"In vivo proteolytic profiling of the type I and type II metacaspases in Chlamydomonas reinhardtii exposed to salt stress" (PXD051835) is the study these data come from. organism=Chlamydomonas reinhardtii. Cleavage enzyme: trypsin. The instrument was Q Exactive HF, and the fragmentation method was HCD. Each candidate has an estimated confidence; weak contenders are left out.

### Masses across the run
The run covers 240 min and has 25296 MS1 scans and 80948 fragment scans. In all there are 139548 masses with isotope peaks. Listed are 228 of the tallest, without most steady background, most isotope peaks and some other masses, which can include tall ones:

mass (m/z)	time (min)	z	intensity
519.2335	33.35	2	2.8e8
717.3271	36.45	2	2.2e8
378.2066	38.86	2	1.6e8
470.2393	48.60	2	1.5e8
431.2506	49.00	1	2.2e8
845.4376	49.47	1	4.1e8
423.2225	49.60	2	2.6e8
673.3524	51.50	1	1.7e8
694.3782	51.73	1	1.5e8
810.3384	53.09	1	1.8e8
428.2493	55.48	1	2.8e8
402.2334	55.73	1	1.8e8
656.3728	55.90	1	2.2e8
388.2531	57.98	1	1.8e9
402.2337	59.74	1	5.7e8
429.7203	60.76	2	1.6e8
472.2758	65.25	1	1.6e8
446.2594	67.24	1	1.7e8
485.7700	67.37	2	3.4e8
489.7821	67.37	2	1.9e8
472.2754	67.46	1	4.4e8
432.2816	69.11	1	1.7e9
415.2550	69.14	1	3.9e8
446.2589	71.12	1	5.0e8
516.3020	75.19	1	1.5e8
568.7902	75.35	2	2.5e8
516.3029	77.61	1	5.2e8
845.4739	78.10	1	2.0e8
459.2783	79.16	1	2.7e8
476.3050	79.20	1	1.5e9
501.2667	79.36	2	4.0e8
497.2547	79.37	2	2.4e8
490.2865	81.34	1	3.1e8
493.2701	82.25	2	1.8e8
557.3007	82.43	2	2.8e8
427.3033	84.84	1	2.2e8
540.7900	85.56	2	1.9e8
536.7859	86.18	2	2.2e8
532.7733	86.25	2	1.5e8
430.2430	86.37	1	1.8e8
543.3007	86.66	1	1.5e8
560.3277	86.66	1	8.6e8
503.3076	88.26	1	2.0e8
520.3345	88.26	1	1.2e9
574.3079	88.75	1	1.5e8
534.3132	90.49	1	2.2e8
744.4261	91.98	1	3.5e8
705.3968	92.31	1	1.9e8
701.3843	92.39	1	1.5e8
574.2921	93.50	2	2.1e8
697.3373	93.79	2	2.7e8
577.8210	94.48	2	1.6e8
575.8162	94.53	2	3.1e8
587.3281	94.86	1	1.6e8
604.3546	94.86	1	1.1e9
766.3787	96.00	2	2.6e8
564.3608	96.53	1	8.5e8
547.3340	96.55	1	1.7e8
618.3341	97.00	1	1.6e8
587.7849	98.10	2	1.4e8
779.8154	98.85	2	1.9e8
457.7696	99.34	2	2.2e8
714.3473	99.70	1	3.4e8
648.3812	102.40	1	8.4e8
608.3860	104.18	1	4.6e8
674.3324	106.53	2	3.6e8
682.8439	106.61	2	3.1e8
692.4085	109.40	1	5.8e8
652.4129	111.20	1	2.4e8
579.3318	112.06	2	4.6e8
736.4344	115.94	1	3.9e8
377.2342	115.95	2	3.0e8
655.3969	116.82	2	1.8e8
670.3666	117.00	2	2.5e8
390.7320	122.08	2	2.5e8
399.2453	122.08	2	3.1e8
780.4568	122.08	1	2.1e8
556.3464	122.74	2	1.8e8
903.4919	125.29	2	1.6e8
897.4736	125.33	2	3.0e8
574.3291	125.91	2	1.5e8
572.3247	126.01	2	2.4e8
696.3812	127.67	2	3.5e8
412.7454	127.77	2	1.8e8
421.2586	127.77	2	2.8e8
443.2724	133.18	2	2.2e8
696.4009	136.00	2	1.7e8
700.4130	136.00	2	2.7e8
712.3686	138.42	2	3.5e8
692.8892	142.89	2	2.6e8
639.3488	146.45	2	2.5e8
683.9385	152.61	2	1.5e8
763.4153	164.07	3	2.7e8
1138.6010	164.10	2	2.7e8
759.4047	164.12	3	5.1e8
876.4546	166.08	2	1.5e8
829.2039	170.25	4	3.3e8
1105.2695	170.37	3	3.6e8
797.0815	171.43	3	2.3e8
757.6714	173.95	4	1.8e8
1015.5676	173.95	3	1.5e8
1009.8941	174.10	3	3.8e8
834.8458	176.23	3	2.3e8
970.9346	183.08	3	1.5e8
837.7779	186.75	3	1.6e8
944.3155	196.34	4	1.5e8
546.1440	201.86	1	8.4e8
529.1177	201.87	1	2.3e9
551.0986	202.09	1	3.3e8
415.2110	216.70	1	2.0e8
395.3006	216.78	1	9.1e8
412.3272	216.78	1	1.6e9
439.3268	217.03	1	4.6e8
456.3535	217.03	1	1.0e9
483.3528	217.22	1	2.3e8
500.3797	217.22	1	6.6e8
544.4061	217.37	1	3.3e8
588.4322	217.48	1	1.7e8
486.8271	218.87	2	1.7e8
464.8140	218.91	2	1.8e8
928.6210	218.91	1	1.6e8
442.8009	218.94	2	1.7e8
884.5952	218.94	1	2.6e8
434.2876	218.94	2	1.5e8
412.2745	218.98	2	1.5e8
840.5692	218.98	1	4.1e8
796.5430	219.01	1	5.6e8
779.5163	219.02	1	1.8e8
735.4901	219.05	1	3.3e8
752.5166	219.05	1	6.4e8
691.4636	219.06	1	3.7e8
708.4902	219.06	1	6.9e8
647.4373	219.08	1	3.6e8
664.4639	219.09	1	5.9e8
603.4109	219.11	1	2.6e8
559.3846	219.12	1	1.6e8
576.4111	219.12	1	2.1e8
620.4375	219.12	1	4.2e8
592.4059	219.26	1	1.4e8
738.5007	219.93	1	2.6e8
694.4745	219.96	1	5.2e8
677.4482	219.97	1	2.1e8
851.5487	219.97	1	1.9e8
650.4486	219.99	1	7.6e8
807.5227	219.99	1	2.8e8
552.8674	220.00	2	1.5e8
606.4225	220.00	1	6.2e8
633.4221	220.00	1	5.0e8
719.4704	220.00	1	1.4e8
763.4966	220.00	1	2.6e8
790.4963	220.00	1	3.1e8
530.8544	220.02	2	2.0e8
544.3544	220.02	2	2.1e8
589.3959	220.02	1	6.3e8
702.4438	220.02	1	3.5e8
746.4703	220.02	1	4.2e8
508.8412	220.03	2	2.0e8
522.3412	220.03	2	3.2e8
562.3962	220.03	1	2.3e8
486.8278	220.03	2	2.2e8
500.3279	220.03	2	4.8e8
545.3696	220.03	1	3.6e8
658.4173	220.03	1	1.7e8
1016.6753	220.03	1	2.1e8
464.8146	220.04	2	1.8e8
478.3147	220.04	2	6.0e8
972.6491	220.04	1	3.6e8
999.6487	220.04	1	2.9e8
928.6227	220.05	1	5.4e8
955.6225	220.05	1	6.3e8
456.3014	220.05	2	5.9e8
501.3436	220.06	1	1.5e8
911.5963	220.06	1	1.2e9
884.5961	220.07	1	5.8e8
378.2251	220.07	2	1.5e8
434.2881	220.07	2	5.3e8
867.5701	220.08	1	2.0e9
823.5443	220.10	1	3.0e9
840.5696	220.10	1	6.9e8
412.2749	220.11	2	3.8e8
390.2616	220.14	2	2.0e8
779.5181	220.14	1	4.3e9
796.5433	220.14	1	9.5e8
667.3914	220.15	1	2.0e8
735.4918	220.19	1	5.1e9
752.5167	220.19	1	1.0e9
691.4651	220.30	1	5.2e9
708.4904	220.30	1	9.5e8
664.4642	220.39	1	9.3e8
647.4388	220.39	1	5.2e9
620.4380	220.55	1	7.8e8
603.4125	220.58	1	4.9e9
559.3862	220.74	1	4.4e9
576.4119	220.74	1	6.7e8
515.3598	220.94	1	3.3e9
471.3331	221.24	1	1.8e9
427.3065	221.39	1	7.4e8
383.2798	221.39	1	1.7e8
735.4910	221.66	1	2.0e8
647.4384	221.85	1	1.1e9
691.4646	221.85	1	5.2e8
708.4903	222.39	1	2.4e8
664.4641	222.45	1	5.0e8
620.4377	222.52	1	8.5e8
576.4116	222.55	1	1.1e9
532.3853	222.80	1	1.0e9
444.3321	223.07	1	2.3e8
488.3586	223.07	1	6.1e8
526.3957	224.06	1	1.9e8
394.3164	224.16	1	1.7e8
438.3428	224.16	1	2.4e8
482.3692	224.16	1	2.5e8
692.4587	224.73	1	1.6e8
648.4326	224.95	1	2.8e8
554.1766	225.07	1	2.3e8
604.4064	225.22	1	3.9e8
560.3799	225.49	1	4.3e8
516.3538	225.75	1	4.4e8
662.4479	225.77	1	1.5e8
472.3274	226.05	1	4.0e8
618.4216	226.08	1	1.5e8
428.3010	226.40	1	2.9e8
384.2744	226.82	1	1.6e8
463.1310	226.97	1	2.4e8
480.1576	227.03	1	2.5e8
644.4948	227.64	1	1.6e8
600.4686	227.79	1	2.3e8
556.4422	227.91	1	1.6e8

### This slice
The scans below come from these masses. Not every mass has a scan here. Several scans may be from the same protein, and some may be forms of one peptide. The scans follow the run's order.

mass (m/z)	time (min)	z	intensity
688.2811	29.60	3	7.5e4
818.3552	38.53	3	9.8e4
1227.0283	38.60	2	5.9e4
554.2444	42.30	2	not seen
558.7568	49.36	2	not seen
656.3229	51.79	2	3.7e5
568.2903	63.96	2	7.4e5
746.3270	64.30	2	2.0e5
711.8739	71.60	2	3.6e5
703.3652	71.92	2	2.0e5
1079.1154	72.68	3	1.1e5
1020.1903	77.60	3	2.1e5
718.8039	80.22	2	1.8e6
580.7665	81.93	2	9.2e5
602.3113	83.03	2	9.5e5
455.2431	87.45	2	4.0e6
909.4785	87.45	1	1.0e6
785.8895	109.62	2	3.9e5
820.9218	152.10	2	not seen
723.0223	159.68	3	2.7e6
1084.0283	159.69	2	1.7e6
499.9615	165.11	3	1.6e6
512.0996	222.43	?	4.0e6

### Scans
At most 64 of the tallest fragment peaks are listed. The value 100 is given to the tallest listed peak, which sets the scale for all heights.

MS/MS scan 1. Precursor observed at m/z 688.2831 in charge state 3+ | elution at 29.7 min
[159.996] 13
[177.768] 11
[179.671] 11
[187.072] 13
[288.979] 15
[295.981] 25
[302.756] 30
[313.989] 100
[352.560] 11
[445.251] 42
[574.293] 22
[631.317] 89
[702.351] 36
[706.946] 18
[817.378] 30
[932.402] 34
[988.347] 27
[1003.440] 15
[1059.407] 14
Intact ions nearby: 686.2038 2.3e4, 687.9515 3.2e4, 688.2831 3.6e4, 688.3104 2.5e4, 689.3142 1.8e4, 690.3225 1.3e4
Sequence: AAGGEGGDGGSGDAADDAGEAQAR at M+1
Chance of being right: 0.90
Protein: Uncharacterized protein (CHLRE_07g345350v5, A0A2K3DKV2)
Annotation: GE internal at 187.072; y4 at 445.251; y5 at 574.293; y6 at 631.317; y7 at 702.351; y8 at 817.378; y9 at 932.402; y10 at 1003.440; b14 at 1059.407

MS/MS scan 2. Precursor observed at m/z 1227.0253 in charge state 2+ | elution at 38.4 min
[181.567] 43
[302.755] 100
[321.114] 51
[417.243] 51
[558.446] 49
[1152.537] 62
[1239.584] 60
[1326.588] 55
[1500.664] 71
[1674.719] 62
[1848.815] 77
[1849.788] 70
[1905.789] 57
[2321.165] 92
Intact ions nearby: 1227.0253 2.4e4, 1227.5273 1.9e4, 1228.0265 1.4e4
Sequence: AGASSSSGSSSSSSSSGSGSSSSSVELR
Chance of being right: 0.90
Protein: magnesium chelatase (CHLRE_11g477625v5, A0A2K3D8F4)
Annotation: y3 at 417.243; y12 at 1152.537; y13 at 1239.584; y14 at 1326.588; y16 at 1500.664; y18 at 1674.719; y20 at 1848.815; y21 at 1905.789

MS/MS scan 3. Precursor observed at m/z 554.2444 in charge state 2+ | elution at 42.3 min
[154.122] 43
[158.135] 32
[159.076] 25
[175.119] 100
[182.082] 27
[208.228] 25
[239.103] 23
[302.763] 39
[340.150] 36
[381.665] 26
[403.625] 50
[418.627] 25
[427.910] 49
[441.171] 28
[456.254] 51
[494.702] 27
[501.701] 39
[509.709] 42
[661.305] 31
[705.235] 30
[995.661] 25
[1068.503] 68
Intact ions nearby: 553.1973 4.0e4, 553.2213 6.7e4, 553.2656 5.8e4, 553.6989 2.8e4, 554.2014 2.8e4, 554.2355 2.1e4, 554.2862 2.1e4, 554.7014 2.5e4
Sequence: no confident match

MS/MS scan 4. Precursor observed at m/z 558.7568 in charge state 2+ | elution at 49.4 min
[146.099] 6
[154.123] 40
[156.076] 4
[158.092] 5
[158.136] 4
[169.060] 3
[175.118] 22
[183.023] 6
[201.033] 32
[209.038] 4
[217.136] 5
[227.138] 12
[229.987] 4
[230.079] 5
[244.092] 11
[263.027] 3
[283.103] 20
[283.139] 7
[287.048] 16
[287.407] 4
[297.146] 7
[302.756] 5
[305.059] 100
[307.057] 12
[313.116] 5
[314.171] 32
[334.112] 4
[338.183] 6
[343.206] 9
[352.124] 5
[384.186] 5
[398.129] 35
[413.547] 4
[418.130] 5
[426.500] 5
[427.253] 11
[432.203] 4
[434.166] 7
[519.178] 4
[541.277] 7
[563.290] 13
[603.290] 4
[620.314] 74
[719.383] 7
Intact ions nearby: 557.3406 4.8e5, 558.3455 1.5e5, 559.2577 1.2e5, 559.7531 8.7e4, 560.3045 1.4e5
Sequence: (-17.03)-QGNDVGPQYR
Chance of being right: 0.99
Protein: peptide-methionine (S)-S-oxide reductase (CHLRE_06g257650v5, A8HXY3)
Annotation: y1-NH3 at 158.092; b2 at 169.060; y1 at 175.118; b3 at 283.103; GPQ internal at 283.139; y2 at 338.183; b4 at 398.129; y4 at 563.290; y5-NH3 at 603.290; y5 at 620.314; y6 at 719.383

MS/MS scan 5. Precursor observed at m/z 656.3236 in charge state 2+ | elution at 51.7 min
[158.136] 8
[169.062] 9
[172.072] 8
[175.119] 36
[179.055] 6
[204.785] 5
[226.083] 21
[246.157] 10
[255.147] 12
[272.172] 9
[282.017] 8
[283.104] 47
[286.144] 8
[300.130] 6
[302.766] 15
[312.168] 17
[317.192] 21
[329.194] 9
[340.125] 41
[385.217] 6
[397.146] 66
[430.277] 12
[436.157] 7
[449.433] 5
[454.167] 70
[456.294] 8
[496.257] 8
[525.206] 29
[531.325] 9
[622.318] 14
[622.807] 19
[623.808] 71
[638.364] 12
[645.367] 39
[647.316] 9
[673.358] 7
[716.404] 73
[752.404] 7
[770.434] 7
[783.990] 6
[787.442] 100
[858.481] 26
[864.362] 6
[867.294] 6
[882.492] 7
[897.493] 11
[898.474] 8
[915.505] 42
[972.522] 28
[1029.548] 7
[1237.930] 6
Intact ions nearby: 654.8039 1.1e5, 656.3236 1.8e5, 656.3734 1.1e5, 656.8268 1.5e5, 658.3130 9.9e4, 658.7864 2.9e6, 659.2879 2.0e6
Sequence: AN(-17.03)GGGGGAAANTIAAR
Chance of being right: 0.70
Other candidates: another sequence or form [0.30]
Protein: non-specific serine/threonine protein kinase (CHLRE_04g226200v5, A0A2K3DUN0), if the peptide is right
Annotation: b2 at 169.062; GGG internal at 172.072; y1 at 175.119; b3 at 226.083; y2 at 246.157; b4 at 283.104; y3 at 317.192; b5 at 340.125; y8-H2O++ at 385.217; b6 at 397.146; y4 at 430.277; b7-H2O at 436.157; b7 at 454.167; b8 at 525.206; y5 at 531.325; y6 at 645.367; precursor-H2O++ at 647.316; y7 at 716.404; y8 at 787.442; y9 at 858.481; b12-H2O at 864.362; y10-H2O at 897.493; y10-NH3 at 898.474; y10 at 915.505; y11 at 972.522; y12 at 1029.548

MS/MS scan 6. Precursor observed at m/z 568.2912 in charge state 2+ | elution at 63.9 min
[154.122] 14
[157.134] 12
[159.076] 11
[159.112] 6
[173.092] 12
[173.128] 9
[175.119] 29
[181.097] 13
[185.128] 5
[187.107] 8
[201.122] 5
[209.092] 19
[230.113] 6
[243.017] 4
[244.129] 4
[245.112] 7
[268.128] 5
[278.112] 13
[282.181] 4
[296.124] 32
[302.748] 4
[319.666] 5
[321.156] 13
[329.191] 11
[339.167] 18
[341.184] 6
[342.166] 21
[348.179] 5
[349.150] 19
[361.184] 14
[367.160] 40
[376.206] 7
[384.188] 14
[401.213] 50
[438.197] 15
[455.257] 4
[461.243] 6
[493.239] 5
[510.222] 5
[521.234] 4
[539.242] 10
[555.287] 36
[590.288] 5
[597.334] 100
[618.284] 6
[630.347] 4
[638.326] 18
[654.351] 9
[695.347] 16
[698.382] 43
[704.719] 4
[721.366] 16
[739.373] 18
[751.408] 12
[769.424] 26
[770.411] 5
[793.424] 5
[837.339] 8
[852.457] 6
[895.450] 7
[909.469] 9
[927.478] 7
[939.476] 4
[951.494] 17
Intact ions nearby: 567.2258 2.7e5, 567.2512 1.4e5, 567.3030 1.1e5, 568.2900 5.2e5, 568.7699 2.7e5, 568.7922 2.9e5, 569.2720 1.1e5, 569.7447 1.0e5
Sequence: (-17.03)-QPSAATPVPER
Chance of being right: 0.99
Protein: Uncharacterized protein (CHLRE_24g755747v5, A0A2K3CN41)
Annotation: SA internal at 159.076; AT internal at 173.092; y1 at 175.119; a2 at 181.097; b2 at 209.092; SAA internal at 230.113; AAT internal at 244.129; a3 at 268.128; b3-H2O at 278.112; b3 at 296.124; a4 at 339.167; y6-NH3++ at 341.184; b4-H2O at 349.150; b4 at 367.160; y7-H2O++ at 376.206; y3-NH3 at 384.188; y3 at 401.213; b5 at 438.197; b6-H2O at 521.234; b6 at 539.242; y5 at 597.334; b7-H2O at 618.284; y6 at 698.382; y7-H2O at 751.408; y7 at 769.424; y9-H2O at 909.469

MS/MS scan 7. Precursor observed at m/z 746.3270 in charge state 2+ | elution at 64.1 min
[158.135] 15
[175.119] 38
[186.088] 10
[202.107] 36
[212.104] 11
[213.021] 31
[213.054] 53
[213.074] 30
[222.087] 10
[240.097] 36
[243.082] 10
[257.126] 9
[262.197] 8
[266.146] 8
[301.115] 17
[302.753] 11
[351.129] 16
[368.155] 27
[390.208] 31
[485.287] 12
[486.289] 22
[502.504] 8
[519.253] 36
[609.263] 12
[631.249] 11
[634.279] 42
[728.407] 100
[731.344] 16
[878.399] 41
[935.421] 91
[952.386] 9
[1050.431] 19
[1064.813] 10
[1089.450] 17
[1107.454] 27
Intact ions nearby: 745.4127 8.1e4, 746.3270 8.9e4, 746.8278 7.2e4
Sequence: QQQGDGPFDEGSAR
Chance of being right: 0.99
Protein: Uncharacterized protein (CHLRE_24g755747v5, A0A2K3CN41)
Annotation: y1 at 175.119; QG internal at 186.088; b2-NH3 at 240.097; b2 at 257.126; QGD internal at 301.115; b3-NH3 at 368.155; y4 at 390.208; y5 at 519.253; y12-H2O++ at 609.263; y6 at 634.279; y8 at 878.399; y9 at 935.421; y11-H2O at 1089.450; y11 at 1107.454

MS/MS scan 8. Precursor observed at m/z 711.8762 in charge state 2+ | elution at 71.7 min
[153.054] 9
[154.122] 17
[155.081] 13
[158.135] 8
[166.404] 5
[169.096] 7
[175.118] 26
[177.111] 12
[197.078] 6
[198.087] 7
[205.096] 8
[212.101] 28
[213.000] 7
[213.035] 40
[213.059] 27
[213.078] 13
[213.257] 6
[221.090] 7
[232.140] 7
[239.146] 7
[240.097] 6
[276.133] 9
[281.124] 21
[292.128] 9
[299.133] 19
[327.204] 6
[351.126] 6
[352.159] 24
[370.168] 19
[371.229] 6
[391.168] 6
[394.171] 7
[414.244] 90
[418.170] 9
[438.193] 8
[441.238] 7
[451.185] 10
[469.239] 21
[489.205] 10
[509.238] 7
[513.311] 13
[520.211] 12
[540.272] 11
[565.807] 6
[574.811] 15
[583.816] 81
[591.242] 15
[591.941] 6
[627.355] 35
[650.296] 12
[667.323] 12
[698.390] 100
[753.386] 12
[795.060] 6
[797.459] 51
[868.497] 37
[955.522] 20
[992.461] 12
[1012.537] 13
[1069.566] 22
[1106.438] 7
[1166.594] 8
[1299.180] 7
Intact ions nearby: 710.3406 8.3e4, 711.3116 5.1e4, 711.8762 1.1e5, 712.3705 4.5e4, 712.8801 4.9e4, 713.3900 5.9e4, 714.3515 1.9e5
Sequence: QQPGGSAVANVPAAR
Chance of being right: 0.99
Protein: ubiquitinyl hydrolase 1 (CHLRE_05g234850v5, A0A2K3DSQ8)
Annotation: PG internal at 155.081; PA internal at 169.096; y1 at 175.118; PGG internal at 212.101; b2-NH3 at 240.097; PGGS internal at 299.133; PGGSA internal at 370.168; b4-NH3 at 394.171; y4 at 414.244; PGGSAV internal at 469.239; y5 at 513.311; y13-H2O++ at 574.811; y13++ at 583.816; y6 at 627.355; y7 at 698.390; y8 at 797.459; y9 at 868.497; y10 at 955.522; y12 at 1069.566

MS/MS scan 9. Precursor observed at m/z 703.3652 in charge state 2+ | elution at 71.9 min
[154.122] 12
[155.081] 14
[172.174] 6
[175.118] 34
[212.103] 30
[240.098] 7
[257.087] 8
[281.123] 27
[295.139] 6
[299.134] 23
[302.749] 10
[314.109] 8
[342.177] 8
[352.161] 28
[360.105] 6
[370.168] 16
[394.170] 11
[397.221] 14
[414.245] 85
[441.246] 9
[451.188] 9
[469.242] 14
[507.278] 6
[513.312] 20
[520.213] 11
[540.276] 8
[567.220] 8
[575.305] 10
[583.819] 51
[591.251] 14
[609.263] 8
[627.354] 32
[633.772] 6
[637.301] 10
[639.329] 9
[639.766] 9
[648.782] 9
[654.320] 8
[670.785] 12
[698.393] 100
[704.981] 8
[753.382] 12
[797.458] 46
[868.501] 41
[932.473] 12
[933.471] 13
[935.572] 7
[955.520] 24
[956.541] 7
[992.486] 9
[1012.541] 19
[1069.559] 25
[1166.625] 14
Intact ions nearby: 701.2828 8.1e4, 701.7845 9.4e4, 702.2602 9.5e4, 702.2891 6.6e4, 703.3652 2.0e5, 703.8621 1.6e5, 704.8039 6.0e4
Against scan 8, the neutral mass is about 17.02 Da lighter. Recurring here: scan 8's y5, y6, y7, y8, y9, y10, y12 and y13++.
Sequence: (-17.03)-QQPGGSAVANVPAAR
Chance of being right: 0.99
Protein: ubiquitinyl hydrolase 1 (CHLRE_05g234850v5, A0A2K3DSQ8)
Annotation: PG internal at 155.081; y1 at 175.118; a2 at 212.103; b2 at 240.098; PGGS internal at 299.134; PGGSA internal at 370.168; b4 at 394.170; y4-NH3 at 397.221; y4 at 414.245; b5 at 451.188; PGGSAV internal at 469.242; y5 at 513.312; b6-H2O at 520.213; y13-NH3++ at 575.305; y13++ at 583.819; b7-H2O at 591.251; b7 at 609.263; y6 at 627.354; y14-NH3++ at 639.329; y7 at 698.393; y8 at 797.458; y9 at 868.501; y10 at 955.520; b11 at 992.486; y11 at 1012.541; y12 at 1069.559; y13 at 1166.625

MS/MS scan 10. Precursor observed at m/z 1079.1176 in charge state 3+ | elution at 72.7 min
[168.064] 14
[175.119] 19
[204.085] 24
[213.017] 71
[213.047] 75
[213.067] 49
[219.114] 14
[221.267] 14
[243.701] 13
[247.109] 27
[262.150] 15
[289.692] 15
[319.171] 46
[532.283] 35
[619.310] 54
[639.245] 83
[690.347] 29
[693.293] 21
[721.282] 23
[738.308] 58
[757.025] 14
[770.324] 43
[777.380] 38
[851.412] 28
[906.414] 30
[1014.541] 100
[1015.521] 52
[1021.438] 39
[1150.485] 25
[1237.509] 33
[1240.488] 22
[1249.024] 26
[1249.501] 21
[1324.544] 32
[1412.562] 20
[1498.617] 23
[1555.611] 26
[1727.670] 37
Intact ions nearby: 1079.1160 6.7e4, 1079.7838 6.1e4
Sequence: M(+15.99)VDNYVPADSAEAQGDGSSSSEDESASGGVGSR at M+1
Chance of being right: 0.95
Protein: Uncharacterized protein (CHLRE_16g684900v5, A0A2K3CUT5)
Annotation: y1 at 175.119; a2 at 219.114; b2 at 247.109; y2 at 262.150; y3 at 319.171; y6 at 532.283; y7 at 619.310; b5 at 639.245; y8 at 690.347; b6-NH3 at 721.282; b6 at 738.308; y9 at 777.380; b8 at 906.414; b9 at 1021.438; y12 at 1150.485; y13 at 1237.509; y27-NH3++ at 1240.488; y27++ at 1249.024; y14 at 1324.544; y16 at 1498.617; y17 at 1555.611; y19 at 1727.670

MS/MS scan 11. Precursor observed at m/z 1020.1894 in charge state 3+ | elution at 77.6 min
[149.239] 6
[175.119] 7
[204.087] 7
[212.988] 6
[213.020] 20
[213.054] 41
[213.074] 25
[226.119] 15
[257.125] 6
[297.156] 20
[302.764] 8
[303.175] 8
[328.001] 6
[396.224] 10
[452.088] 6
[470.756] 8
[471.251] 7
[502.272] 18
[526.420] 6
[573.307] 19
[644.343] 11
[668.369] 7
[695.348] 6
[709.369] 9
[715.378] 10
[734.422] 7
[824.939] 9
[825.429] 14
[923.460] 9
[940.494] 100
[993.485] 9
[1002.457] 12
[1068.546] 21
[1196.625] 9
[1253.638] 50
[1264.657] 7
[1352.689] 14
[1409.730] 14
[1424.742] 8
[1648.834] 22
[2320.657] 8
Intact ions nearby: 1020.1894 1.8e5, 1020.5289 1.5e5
Sequence: not identified

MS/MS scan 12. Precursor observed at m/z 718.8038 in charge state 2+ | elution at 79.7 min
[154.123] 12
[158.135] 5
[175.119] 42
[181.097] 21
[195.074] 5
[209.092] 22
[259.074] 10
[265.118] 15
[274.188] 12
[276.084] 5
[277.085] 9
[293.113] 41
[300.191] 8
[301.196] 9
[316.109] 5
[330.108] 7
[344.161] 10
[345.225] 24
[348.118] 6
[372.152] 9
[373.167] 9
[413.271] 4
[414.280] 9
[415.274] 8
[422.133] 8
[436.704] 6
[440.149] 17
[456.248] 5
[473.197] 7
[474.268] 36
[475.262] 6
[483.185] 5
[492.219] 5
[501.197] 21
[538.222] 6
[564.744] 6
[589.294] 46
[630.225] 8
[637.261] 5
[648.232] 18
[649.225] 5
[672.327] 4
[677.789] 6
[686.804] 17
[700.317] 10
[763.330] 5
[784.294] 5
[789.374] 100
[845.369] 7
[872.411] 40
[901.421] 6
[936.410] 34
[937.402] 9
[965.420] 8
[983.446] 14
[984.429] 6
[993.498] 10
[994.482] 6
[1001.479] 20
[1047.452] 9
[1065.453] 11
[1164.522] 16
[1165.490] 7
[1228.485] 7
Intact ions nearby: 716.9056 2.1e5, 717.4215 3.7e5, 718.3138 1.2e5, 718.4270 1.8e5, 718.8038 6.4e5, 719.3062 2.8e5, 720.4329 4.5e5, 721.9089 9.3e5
Sequence: (-17.03)-QPYEM(+15.99)AEDEAVR
Chance of being right: 0.99
Protein: Uncharacterized protein (CHLRE_05g248100v5, A0A2K3DS08)
Annotation: y1 at 175.119; a2 at 181.097; b2 at 209.092; EM(+15.99)-H2O internal at 259.074; YE-CO internal at 265.118; y2 at 274.188; EM(+15.99) internal at 277.085; YE internal at 293.113; a3 at 344.161; y3 at 345.225; b3 at 372.152; YEM(+15.99) internal at 440.149; y4 at 474.268; b4-H2O at 483.185; b4 at 501.197; y5 at 589.294; b5-H2O at 630.225; b5 at 648.232; precursor-CH4SO++ at 686.804; y7 at 789.374; y8-CH4SO at 872.411; y8 at 936.410; y9 at 1065.453; y10-CH4SO at 1164.522

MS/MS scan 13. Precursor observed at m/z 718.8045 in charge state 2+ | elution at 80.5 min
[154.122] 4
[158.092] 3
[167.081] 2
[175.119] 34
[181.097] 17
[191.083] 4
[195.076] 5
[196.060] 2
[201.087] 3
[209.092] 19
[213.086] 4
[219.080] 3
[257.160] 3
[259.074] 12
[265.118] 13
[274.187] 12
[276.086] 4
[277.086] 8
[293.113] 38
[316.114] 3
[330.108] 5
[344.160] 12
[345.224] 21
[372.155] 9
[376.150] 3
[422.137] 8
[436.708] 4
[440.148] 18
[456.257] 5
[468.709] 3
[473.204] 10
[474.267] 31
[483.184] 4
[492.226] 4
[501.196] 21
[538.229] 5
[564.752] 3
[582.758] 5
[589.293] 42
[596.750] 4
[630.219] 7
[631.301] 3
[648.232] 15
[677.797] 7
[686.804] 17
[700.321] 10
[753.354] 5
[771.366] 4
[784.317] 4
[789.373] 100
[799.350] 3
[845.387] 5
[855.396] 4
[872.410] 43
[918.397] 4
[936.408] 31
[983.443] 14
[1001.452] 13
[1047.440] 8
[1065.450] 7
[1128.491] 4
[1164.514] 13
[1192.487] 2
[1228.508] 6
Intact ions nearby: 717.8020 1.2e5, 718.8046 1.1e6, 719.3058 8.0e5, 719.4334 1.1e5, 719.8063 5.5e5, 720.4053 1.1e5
Same precursor as scan 12. Recurring here: that scan's y1, y2, y3, y4, y5, y7, y8 and y9.
Sequence: (-17.03)-QPYEM(+15.99)AEDEAVR
Chance of being right: 0.99
Protein: Uncharacterized protein (CHLRE_05g248100v5, A0A2K3DS08)
Annotation: y1-NH3 at 158.092; y1 at 175.119; a2 at 181.097; b2-H2O at 191.083; AE internal at 201.087; b2 at 209.092; M(+15.99)A internal at 219.080; y2-NH3 at 257.160; EM(+15.99)-H2O internal at 259.074; YE-CO internal at 265.118; y2 at 274.187; EM(+15.99) internal at 277.086; YE internal at 293.113; AED internal at 316.114; a3 at 344.160; y3 at 345.224; b3 at 372.155; YEM(+15.99)-H2O internal at 422.137; y8-CH4SO++ at 436.708; YEM(+15.99) internal at 440.148; y4-H2O at 456.257; y8++ at 468.709; a4 at 473.204; y4 at 474.267; b4-H2O at 483.184; b4 at 501.196; y5 at 589.293; b5-H2O at 630.219; b5 at 648.232; precursor-CH4SO++ at 686.804; y6-H2O at 700.321; y7-H2O at 771.366; b7-CH4SO at 784.317; y7 at 789.373; y8-CH4SO at 872.410; y8-H2O at 918.397; y8 at 936.408; y9-CH4SO at 1001.452; y9-H2O at 1047.440; y9 at 1065.450; y10-CH4SO at 1164.514; y10 at 1228.508

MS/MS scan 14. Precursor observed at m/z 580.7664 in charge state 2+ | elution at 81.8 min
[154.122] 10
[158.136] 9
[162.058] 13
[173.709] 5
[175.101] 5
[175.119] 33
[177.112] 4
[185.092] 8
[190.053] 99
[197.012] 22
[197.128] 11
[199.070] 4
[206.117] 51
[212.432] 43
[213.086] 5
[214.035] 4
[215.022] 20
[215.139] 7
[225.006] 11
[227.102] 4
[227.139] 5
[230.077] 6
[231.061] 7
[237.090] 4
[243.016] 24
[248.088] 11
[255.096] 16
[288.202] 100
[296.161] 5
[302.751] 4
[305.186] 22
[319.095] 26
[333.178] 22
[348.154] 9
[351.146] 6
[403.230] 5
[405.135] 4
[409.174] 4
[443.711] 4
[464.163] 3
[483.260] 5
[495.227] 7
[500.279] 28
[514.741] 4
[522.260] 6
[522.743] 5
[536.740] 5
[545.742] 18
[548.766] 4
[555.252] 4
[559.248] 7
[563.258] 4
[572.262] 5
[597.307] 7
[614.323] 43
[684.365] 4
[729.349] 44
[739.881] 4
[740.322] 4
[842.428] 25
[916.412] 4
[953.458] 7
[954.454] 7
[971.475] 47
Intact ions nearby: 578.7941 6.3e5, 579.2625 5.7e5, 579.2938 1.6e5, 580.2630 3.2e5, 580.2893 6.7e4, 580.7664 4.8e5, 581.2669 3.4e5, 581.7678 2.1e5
Sequence: (+42.01)-M(+15.99)ELDNPDLR
Chance of being right: 0.99
Protein: non-specific serine/threonine protein kinase (CHLRE_04g226200v5, A0A2K3DUN0)
Annotation: a1 at 162.058; y1 at 175.119; PD-CO internal at 185.092; b1 at 190.053; PD internal at 213.086; DN internal at 230.077; b2-CH4SO at 255.096; y2 at 288.202; b2 at 319.095; y3 at 403.230; y4 at 500.279; precursor-CH4SO++ at 548.766; y5 at 614.323; y6 at 729.349; y7 at 842.428; y8-H2O at 953.458; y8-NH3 at 954.454; y8 at 971.475

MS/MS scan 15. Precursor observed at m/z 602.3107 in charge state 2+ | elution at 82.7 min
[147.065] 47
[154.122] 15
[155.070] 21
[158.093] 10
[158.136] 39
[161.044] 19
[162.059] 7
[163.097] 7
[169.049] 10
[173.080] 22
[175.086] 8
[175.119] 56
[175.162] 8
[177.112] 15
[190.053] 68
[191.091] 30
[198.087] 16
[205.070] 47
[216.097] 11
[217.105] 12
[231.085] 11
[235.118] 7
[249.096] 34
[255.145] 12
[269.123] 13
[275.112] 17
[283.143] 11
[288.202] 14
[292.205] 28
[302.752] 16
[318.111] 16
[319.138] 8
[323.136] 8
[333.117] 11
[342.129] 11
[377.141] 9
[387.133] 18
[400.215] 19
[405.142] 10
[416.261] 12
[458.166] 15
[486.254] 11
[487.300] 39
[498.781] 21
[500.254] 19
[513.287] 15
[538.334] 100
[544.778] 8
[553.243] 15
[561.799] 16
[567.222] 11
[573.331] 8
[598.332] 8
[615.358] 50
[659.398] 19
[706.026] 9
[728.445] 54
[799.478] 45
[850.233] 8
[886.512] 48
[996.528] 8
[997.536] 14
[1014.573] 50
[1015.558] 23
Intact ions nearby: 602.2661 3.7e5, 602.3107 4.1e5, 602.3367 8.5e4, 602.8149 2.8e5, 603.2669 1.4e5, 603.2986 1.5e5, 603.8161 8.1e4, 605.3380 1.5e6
Sequence: (+42.01)-M(+15.99)QSALQAQLR
Chance of being right: 0.99
Protein: BRISC and BRCA1-A complex member 2 (CHLRE_09g401367v5, A0A2K3DF12)
Annotation: y1-NH3 at 158.093; a1 at 162.059; y1 at 175.119; b1 at 190.053; QS-H2O internal at 198.087; QS internal at 216.097; y2 at 288.202; b2 at 318.111; b3-H2O at 387.133; b3 at 405.142; y3 at 416.261; b4-H2O at 458.166; y4 at 487.300; y9-H2O++ at 498.781; y5-NH3 at 598.332; y5 at 615.358; y6 at 728.445; y7 at 799.478; y8 at 886.512; y9-NH3 at 997.536; y9 at 1014.573

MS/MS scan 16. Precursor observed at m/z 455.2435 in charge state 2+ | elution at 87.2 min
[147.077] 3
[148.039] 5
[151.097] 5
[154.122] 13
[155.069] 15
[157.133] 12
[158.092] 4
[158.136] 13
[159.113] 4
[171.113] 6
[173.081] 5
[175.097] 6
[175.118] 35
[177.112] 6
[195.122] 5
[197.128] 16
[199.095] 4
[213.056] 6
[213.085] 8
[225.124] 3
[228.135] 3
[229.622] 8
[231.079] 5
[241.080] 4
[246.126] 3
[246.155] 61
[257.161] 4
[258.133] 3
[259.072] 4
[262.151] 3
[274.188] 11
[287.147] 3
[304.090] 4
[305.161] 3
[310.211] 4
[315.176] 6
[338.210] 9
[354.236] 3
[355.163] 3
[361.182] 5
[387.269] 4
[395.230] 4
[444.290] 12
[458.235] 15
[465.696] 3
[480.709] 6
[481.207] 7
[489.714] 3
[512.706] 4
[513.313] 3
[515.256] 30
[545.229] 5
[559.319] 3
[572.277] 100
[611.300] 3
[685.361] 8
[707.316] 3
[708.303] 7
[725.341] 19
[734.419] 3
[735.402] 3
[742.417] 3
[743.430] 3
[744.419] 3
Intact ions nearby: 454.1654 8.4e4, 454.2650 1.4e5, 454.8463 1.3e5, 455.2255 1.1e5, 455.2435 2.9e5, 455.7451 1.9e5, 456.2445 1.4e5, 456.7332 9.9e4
Sequence: (-17.03)-QLLGGPDAR
Chance of being right: 0.99
Protein: Uncharacterized protein (CHLRE_05g248100v5, A0A2K3DS08)
Annotation: y1-NH3 at 158.092; LG internal at 171.113; y1 at 175.118; a2 at 197.128; PD internal at 213.085; b2 at 225.124; LGG internal at 228.135; y4++ at 229.622; y2 at 246.155; y5++ at 258.133; a3 at 310.211; b3 at 338.210; y3 at 361.182; b4 at 395.230; y4 at 458.235; y5 at 515.256; y6 at 572.277; y7 at 685.361

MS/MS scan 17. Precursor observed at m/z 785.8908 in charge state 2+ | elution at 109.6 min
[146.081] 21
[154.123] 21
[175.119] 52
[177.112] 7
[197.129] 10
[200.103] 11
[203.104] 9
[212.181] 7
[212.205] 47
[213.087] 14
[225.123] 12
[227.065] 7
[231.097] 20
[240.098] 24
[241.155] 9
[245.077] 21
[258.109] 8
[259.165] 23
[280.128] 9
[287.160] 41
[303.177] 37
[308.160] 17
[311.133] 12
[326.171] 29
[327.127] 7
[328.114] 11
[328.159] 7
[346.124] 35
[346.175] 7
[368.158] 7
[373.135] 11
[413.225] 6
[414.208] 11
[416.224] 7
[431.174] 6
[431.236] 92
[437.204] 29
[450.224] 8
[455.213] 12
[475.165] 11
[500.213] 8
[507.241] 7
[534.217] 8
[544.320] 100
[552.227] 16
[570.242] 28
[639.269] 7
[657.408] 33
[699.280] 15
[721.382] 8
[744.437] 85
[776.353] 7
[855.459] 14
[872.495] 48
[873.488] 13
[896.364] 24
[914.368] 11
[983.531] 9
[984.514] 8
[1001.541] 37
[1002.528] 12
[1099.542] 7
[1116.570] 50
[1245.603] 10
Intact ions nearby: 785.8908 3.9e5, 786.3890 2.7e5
Sequence: (-17.03)-QLTEDEQSIIQQR
Chance of being right: 0.99
Protein: U-box domain-containing protein (CHLRE_05g239250v5, A0A2K3DT26)
Annotation: y1 at 175.119; a2 at 197.129; TE-CO internal at 203.104; TE-H2O internal at 213.087; b2 at 225.123; ED-H2O internal at 227.065; TE internal at 231.097; EQ-H2O internal at 240.098; ED internal at 245.077; EQ internal at 258.109; y2 at 303.177; b3-H2O at 308.160; b3 at 326.171; TED-H2O internal at 328.114; TED internal at 346.124; DEQ internal at 373.135; y3-H2O at 413.225; y3-NH3 at 414.208; y3 at 431.236; b4-H2O at 437.204; b4 at 455.213; TEDE internal at 475.165; y4 at 544.320; b5-H2O at 552.227; b5 at 570.242; y5 at 657.408; b6 at 699.280; y6 at 744.437; y7-NH3 at 855.459; y7 at 872.495; b8-H2O at 896.364; b8 at 914.368; y8-H2O at 983.531; y8-NH3 at 984.514; y8 at 1001.541; y9-NH3 at 1099.542; y9 at 1116.570; y10 at 1245.603

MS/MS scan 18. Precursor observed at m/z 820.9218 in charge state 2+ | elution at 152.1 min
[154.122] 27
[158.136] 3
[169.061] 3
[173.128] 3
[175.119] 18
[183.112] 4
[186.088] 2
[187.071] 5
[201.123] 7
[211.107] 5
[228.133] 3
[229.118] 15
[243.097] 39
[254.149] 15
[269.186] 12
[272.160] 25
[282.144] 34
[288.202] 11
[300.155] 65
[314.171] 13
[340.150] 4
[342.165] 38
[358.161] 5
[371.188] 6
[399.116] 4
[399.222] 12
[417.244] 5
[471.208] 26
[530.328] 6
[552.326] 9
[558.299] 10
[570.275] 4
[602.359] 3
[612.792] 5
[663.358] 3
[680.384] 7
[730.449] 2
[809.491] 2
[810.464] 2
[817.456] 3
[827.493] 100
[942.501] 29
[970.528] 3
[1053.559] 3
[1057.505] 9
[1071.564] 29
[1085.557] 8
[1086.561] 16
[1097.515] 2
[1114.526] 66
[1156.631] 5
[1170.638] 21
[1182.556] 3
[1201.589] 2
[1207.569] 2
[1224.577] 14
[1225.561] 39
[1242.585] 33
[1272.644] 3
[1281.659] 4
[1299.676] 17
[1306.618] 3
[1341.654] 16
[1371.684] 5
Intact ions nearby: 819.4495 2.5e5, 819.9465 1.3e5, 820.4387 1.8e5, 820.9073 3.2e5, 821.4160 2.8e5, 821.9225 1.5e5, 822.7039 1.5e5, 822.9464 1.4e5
Sequence: (+42.01)-AEVEVEDPSIIELR
Chance of being right: 0.99
Protein: Vacuole membrane protein (CHLRE_06g272000v5, A0A2K3DNE8)
Annotation: y1 at 175.119; b2 at 243.097; y2 at 288.202; a3 at 314.171; EVE-H2O internal at 340.150; b3 at 342.165; EVE internal at 358.161; y3 at 417.244; b4 at 471.208; y4 at 530.328; b5 at 570.275; y6 at 730.449; y7-H2O at 809.491; y7-NH3 at 810.464; y7 at 827.493; y9-H2O at 1053.559; y9 at 1071.564; y10 at 1170.638; y11-H2O at 1281.659; y11 at 1299.676

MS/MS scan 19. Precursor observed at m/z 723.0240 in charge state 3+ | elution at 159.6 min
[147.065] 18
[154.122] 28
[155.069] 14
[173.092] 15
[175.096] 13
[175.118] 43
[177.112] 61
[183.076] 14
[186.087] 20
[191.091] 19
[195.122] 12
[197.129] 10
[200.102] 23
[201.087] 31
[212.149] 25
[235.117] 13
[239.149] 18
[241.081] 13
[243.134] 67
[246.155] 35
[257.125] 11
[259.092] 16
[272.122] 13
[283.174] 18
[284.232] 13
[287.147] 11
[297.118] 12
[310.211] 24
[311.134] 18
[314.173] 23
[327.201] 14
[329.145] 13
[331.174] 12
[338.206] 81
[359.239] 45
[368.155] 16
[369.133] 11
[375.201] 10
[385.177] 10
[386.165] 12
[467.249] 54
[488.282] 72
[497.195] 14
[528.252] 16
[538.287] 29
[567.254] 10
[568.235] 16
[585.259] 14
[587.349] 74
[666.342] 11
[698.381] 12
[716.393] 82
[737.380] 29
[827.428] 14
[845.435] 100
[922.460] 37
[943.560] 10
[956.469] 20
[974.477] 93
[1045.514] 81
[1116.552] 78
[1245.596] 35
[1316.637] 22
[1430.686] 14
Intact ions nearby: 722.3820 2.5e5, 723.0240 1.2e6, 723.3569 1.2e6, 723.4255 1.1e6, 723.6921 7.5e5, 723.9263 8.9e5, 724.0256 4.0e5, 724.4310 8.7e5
Sequence: (-17.03)-QLLEAQANAEAAEEEVELAR
Chance of being right: 0.99
Protein: Letm1 RBD domain-containing protein (CHLRE_12g538700v5, A8IVB2)
Annotation: EA-CO internal at 173.092; y1 at 175.118; EA-H2O internal at 183.076; AN internal at 186.087; a2 at 197.129; AQ internal at 200.102; EA internal at 201.087; EE-H2O internal at 241.081; LE internal at 243.134; y2 at 246.155; ANA internal at 257.125; EE internal at 259.092; AEA internal at 272.122; a3 at 310.211; EAQ-H2O internal at 311.134; LEA internal at 314.173; EAQ internal at 329.145; b3 at 338.206; y3 at 359.239; ANAE internal at 386.165; b4 at 467.249; y4 at 488.282; b5 at 538.287; y5 at 587.349; b6 at 666.342; y6-H2O at 698.381; y6 at 716.393; b7 at 737.380; y7-H2O at 827.428; y7 at 845.435; b9 at 922.460; y8-H2O at 956.469; y8 at 974.477; y9 at 1045.514; y10 at 1116.552; y11 at 1245.596; y12 at 1316.637; y13 at 1430.686

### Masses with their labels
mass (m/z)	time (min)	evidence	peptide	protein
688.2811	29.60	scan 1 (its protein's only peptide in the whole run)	AAGGEGGDGGSGDAADDAGEAQAR at M+1	Uncharacterized protein (A0A2K3DKV2) (rests on one peptide)
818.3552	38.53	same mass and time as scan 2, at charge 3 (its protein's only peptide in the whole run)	AGASSSSGSSSSSSSSGSGSSSSSVELR	magnesium chelatase (A0A2K3D8F4) (rests on one peptide)
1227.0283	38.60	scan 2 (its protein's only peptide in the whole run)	AGASSSSGSSSSSSSSGSGSSSSSVELR	magnesium chelatase (A0A2K3D8F4) (rests on one peptide)
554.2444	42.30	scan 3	no label	-
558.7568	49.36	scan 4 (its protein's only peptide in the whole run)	(-17.03)-QGNDVGPQYR	peptide-methionine (S)-S-oxide reductase (A8HXY3) (rests on one peptide)
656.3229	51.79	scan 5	AN(-17.03)GGGGGAAANTIAAR (uncertain)	non-specific serine/threonine protein kinase (A0A2K3DUN0), if the peptide is right
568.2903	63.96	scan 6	(-17.03)-QPSAATPVPER	Uncharacterized protein (A0A2K3CN41)
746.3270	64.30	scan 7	QQQGDGPFDEGSAR	Uncharacterized protein (A0A2K3CN41)
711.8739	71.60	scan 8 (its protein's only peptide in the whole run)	QQPGGSAVANVPAAR	ubiquitinyl hydrolase 1 (A0A2K3DSQ8) (rests on one peptide)
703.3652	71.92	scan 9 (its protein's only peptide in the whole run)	(-17.03)-QQPGGSAVANVPAAR	ubiquitinyl hydrolase 1 (A0A2K3DSQ8) (rests on one peptide)
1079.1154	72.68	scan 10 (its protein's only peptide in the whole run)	M(+15.99)VDNYVPADSAEAQGDGSSSSEDESASGGVGSR at M+1	Uncharacterized protein (A0A2K3CUT5) (rests on one peptide)
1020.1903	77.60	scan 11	no label	-
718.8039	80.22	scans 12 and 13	(-17.03)-QPYEM(+15.99)AEDEAVR	Uncharacterized protein (A0A2K3DS08)
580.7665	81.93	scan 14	(+42.01)-M(+15.99)ELDNPDLR	non-specific serine/threonine protein kinase (A0A2K3DUN0)
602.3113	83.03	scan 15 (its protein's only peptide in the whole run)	(+42.01)-M(+15.99)QSALQAQLR	BRISC and BRCA1-A complex member 2 (A0A2K3DF12) (rests on one peptide)
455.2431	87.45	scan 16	(-17.03)-QLLGGPDAR	Uncharacterized protein (A0A2K3DS08)
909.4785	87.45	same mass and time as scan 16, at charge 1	(-17.03)-QLLGGPDAR	Uncharacterized protein (A0A2K3DS08)
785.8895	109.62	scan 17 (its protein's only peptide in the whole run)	(-17.03)-QLTEDEQSIIQQR	U-box domain-containing protein (A0A2K3DT26) (rests on one peptide)
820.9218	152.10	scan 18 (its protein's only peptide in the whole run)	(+42.01)-AEVEVEDPSIIELR	Vacuole membrane protein (A0A2K3DNE8) (rests on one peptide)
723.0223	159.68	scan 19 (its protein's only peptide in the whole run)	(-17.03)-QLLEAQANAEAAEEEVELAR	Letm1 RBD domain-containing protein (A8IVB2) (rests on one peptide)
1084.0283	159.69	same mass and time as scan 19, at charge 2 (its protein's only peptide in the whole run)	(-17.03)-QLLEAQANAEAAEEEVELAR	Letm1 RBD domain-containing protein (A8IVB2) (rests on one peptide)
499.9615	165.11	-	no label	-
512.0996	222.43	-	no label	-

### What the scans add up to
- Scans 6 and 7: 2 peptides of Uncharacterized protein (CHLRE_24g755747v5, A0A2K3CN41). These scans cover residues 297-310 and 1334-1344 of its 1545 residues.
- Scans 12, 13 and 16: 2 peptides of Uncharacterized protein (CHLRE_05g248100v5, A0A2K3DS08). These scans cover residues 107-127 of its 438 residues.